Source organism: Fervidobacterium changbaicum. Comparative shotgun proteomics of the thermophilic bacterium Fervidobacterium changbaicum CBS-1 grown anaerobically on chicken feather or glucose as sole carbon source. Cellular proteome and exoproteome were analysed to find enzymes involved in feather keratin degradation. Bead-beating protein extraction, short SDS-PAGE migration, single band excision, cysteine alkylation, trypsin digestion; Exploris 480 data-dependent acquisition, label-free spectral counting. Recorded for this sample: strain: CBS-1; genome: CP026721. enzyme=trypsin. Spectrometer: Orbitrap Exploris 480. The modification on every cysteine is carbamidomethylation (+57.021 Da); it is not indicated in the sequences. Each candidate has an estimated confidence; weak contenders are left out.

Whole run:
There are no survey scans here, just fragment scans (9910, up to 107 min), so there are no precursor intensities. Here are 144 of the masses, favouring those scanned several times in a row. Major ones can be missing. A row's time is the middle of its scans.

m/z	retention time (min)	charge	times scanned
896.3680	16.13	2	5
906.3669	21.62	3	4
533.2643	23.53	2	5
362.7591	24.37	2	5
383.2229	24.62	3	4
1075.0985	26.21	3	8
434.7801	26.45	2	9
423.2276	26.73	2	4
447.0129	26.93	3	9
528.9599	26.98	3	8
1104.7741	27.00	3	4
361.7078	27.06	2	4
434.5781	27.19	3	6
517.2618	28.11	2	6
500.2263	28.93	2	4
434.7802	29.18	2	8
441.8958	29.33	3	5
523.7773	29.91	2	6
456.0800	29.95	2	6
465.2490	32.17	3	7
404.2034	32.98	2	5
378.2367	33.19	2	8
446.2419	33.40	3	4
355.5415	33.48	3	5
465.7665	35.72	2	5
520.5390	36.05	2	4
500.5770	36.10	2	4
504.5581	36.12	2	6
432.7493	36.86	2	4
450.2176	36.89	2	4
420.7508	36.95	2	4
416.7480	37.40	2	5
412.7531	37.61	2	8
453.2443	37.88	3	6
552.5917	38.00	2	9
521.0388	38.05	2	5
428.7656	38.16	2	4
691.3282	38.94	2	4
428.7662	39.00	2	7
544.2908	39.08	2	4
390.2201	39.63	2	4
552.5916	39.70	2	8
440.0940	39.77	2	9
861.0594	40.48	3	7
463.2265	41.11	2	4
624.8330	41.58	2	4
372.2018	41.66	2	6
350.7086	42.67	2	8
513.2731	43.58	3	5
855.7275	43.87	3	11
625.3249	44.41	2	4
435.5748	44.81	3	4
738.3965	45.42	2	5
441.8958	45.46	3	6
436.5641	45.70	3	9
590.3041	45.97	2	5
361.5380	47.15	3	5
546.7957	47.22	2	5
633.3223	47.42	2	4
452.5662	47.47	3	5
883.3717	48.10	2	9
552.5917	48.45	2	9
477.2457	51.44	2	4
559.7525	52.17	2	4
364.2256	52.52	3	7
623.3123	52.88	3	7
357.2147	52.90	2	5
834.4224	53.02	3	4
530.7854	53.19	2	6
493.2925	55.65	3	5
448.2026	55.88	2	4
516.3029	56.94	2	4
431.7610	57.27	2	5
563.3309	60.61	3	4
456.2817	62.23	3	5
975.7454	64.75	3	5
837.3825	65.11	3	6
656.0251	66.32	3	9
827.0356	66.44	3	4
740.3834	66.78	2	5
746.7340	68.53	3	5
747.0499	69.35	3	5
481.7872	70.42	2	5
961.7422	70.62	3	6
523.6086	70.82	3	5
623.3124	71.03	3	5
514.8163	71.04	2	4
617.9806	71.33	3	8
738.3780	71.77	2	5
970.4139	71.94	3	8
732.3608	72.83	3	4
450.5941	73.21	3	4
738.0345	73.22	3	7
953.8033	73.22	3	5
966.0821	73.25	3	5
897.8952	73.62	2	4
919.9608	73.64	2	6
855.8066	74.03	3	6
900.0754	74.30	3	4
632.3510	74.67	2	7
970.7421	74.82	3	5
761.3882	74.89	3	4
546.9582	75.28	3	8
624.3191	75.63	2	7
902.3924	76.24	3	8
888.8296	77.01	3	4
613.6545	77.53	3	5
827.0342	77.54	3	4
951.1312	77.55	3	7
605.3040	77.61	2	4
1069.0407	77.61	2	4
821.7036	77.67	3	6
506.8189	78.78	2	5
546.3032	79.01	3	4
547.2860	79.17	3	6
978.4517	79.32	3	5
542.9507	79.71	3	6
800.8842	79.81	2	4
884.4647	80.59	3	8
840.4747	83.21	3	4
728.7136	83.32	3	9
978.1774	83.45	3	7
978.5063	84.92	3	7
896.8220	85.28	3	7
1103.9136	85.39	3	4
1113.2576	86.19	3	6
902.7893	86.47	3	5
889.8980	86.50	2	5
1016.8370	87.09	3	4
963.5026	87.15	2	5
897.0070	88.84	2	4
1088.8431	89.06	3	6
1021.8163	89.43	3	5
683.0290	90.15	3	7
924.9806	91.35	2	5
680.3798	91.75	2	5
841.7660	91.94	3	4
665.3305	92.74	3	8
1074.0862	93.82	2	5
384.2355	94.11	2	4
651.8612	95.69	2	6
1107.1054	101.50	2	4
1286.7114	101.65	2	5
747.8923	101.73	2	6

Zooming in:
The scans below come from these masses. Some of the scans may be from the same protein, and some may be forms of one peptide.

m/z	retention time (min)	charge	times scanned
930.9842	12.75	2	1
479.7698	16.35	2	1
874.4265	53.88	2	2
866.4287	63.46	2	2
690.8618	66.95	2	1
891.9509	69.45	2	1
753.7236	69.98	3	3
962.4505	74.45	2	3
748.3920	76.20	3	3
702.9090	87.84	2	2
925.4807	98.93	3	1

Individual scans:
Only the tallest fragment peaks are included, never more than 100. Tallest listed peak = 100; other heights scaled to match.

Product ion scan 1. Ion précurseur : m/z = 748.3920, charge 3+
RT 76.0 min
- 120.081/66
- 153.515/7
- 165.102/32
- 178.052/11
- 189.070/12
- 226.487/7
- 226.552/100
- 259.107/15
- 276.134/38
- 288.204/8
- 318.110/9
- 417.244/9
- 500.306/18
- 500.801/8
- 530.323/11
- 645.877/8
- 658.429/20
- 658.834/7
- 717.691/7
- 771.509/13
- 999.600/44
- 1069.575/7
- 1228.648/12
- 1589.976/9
Leading candidate: FQLNNNGNLNDPMIKIELR
Assignment confidence: fairly confident
From: Uncharacterized protein (CBS1_04960, A0ABX5QRW9)
Assignments: 120.081: imm(F), 259.107: b2-NH3, 276.134: b2, 288.204: y2, 417.244: y3, 500.306: y8++, 530.323: y4, 658.429: y5, 771.509: y6, 999.600: y8, 1228.648: y10

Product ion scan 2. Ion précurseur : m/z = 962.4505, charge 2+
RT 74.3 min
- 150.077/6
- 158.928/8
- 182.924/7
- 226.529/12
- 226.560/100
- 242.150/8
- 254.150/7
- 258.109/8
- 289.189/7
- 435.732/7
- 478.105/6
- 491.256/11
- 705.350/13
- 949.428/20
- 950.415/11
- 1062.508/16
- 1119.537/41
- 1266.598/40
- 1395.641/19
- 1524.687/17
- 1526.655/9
Leading candidate: ASLQEEFGLEDDVATSGR
Assignment confidence: fairly confident
Assignments: 242.150: int. LQ, 254.150: b3-H2O, 258.109: int. QE, 491.256: y5, 705.350: y7, 949.428: y9, 1062.508: y10, 1119.537: y11, 1266.598: y12, 1395.641: y13, 1524.687: y14

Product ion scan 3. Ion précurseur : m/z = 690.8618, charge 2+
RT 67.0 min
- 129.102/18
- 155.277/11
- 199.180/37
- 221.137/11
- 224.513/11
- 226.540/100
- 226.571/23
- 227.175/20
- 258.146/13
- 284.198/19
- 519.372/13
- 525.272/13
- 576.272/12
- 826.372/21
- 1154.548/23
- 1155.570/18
Leading candidate: IIGVTAWDSYQK
Assignment confidence: fairly confident
From: ABC transporter substrate-binding protein (CBS1_02065, A0ABX5QQP1)
Assignments: 129.102: y1-H2O, 199.180: a2, 227.175: b2, 258.146: y2-NH3, 284.198: b3, 525.272: y4, 826.372: y6, 1154.548: y10

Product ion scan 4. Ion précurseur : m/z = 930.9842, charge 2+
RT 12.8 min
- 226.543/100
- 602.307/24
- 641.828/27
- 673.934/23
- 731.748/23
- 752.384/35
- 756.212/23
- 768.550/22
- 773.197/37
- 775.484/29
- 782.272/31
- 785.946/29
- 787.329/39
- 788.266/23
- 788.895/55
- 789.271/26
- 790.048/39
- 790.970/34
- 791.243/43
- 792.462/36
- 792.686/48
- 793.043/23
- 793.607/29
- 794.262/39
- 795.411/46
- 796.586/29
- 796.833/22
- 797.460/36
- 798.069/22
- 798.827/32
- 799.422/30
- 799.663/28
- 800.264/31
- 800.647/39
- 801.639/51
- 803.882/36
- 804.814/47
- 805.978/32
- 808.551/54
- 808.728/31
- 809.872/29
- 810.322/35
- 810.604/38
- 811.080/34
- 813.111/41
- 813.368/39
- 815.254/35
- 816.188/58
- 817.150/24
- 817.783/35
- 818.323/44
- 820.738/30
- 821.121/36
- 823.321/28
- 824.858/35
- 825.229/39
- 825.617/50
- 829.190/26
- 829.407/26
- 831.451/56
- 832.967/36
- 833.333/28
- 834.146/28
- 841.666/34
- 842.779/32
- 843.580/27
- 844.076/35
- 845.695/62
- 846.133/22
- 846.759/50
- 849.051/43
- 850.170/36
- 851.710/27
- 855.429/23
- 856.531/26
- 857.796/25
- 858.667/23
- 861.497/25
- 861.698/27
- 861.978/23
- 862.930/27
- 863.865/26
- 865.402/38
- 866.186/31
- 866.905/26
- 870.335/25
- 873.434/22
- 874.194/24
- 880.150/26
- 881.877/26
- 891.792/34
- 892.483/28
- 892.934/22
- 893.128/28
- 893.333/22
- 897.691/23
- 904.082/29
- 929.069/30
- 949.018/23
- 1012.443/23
Leading candidate: no confident match

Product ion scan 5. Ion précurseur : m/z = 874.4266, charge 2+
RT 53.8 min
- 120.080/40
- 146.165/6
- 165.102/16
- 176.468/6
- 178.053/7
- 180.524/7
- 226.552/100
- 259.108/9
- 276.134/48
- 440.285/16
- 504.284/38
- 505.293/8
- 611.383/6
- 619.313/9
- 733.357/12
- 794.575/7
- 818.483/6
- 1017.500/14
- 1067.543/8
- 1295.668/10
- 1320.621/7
Leading candidate: FQLNNNGNLNDPM(ox)IK
Assignment confidence: fairly confident
From: Uncharacterized protein (CBS1_04960, A0ABX5QRW9)
Assignments: 120.080: imm(F), 259.108: b2-NH3, 276.134: b2, 440.285: y4-CH4SO, 504.284: y4, 619.313: y5, 733.357: y6, 1017.500: y9, 1067.543: y10-CH4SO

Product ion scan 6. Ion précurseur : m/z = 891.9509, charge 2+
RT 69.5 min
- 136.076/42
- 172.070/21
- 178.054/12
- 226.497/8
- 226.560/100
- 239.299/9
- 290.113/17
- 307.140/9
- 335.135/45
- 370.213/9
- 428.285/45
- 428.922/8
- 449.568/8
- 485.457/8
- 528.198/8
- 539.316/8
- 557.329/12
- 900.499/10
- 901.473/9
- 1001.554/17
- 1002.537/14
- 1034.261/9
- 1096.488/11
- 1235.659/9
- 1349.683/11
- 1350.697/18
Leading candidate: no confident match

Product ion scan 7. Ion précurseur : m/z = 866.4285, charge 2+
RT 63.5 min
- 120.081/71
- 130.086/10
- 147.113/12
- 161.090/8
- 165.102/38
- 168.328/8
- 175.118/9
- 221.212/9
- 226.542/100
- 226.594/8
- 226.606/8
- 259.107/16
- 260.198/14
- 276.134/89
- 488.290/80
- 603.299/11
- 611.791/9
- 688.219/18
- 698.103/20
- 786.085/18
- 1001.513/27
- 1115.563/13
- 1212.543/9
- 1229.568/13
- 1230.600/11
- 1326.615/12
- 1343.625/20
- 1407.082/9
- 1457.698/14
Against scan 5, the neutral mass is about 16.00 Da lighter. Recurring here: scan 5's b2. Shifted by that mass: that scan's y4 to 488.290, y9 to 1001.513.
Leading candidate: FQLNNNGNLNDPMIK
Assignment confidence: confident
From: Uncharacterized protein (CBS1_04960, A0ABX5QRW9)
Assignments: 120.081: imm(F), 130.086: y1-NH3, 147.113: y1, 259.107: b2-NH3, 260.198: y2, 276.134: b2, 488.290: y4, 1001.513: y9, 1115.563: y10, 1326.615: y12-NH3, 1343.625: y12

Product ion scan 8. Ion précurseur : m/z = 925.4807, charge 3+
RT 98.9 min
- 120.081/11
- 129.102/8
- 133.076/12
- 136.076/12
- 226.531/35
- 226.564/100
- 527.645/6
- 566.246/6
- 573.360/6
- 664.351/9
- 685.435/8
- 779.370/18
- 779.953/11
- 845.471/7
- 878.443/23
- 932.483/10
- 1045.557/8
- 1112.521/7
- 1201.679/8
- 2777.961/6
Leading candidate: not identified

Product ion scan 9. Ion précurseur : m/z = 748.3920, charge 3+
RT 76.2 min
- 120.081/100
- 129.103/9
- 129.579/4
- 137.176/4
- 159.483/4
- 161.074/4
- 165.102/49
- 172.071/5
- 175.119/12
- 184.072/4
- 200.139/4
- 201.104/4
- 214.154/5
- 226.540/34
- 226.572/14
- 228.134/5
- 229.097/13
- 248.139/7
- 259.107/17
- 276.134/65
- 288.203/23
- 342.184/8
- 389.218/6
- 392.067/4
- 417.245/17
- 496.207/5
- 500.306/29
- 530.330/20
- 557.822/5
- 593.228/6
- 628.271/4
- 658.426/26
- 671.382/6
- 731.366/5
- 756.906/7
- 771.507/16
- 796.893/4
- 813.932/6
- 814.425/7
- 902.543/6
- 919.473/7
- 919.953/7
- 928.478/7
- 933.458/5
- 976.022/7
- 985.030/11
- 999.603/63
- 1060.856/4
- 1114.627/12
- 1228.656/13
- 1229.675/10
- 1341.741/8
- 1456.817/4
The same precursor as scan 1 and at about the same time. Shared peaks include that scan's y2, y3, y4, y5, y6, y8, y8++ and y10.
Leading candidate: FQLNNNGNLNDPMIKIELR
Assignment confidence: confident
From: Uncharacterized protein (CBS1_04960, A0ABX5QRW9)
Assignments: 120.081: imm(F), 172.071: int. NG, 175.119: y1, 200.139: int. LN-CO, 228.134: int. LN, 248.139: a2, 259.107: b2-NH3, 276.134: b2, 288.203: y2, 342.184: int. PMI, 389.218: b3, 417.245: y3, 500.306: y8++, 530.330: y4, 557.822: y9++, 658.426: y5, 671.382: y11++, 756.906: y13++, 771.507: y6, 813.932: y14++, 902.543: y7, 919.473: y16-NH3++, 999.603: y8, 1114.627: y9, 1228.656: y10, 1341.741: y11

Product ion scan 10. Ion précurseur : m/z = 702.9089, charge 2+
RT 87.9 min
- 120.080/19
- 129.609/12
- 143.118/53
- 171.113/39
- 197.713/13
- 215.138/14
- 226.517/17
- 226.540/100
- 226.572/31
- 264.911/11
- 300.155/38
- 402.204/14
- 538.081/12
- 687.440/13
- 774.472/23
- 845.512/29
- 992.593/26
Leading candidate: GIELFASNSILIK
Assignment confidence: confident
Assignments: 120.080: imm(F), 143.118: a2, 171.113: b2, 300.155: b3, 687.440: y6, 774.472: y7, 845.512: y8

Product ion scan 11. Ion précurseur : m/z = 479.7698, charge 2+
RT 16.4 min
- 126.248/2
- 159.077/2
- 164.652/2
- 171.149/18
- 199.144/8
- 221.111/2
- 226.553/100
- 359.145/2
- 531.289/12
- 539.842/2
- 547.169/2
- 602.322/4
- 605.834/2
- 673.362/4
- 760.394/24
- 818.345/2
Leading candidate: VVSAAPSATR
Assignment confidence: fairly confident
From: ABC transporter substrate-binding protein (CBS1_02065, A0ABX5QQP1)
Assignments: 171.149: a2, 199.144: b2, 531.289: y5, 602.322: y6, 673.362: y7, 760.394: y8

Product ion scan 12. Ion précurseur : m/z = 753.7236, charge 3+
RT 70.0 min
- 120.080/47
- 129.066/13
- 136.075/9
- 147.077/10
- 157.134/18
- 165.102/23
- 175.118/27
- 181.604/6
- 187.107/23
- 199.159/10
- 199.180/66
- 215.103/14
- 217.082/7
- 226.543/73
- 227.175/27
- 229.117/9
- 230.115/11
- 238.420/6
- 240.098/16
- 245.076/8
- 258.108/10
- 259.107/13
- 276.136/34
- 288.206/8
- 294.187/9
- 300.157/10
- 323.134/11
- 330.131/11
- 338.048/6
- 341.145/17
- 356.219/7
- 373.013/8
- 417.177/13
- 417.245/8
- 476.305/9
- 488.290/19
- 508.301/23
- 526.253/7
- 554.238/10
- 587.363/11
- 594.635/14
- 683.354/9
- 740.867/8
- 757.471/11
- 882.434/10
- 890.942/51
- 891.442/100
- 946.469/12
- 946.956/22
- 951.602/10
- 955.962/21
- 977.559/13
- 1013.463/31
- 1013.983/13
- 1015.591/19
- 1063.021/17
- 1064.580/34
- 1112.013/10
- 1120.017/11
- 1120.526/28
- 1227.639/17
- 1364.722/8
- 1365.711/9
Compared with scan 1, the neutral mass is about 15.99 Da heavier. Recurring here: that scan's b2, y2 and y3. Moved by the same mass, divided by the ion's charge: scan 1's y8 to 1015.591, y8++ to 508.301.
Leading candidate: FQLNNNGNLNDPM(ox)IKIELR
Assignment confidence: fairly confident
From: Uncharacterized protein (CBS1_04960, A0ABX5QRW9)
Assignments: 120.080: imm(F), 175.118: y1, 259.107: b2-NH3, 276.136: b2, 288.206: y2, 417.245: y3, 476.305: y8-CH4SO++, 508.301: y8++, 951.602: y8-CH4SO, 1015.591: y8, 1227.639: y10-NH3

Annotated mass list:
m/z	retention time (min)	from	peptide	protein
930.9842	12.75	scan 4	unlabelled	-
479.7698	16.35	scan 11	VVSAAPSATR	ABC transporter substrate-binding protein (A0ABX5QQP1)
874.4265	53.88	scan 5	FQLNNNGNLNDPM(ox)IK	Uncharacterized protein (A0ABX5QRW9)
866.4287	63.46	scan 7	FQLNNNGNLNDPMIK	Uncharacterized protein (A0ABX5QRW9)
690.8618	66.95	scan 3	IIGVTAWDSYQK	ABC transporter substrate-binding protein (A0ABX5QQP1)
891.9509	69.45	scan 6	unlabelled	-
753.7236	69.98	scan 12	FQLNNNGNLNDPM(ox)IKIELR	Uncharacterized protein (A0ABX5QRW9)
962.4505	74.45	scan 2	ASLQEEFGLEDDVATSGR	-
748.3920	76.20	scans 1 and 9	FQLNNNGNLNDPMIKIELR	Uncharacterized protein (A0ABX5QRW9)
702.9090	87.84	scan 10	GIELFASNSILIK	-
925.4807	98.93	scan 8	unlabelled	-

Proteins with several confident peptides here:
- Scans 1, 5, 7, 9 and 12: 2 peptides of Uncharacterized protein (CBS1_04960, A0ABX5QRW9). These scans cover residues 469-487 of its 521 residues.
- Scans 3 and 11: 2 peptides of ABC transporter substrate-binding protein (CBS1_02065, A0ABX5QQP1). These scans cover residues 47-56 and 67-78 of its 302 residues.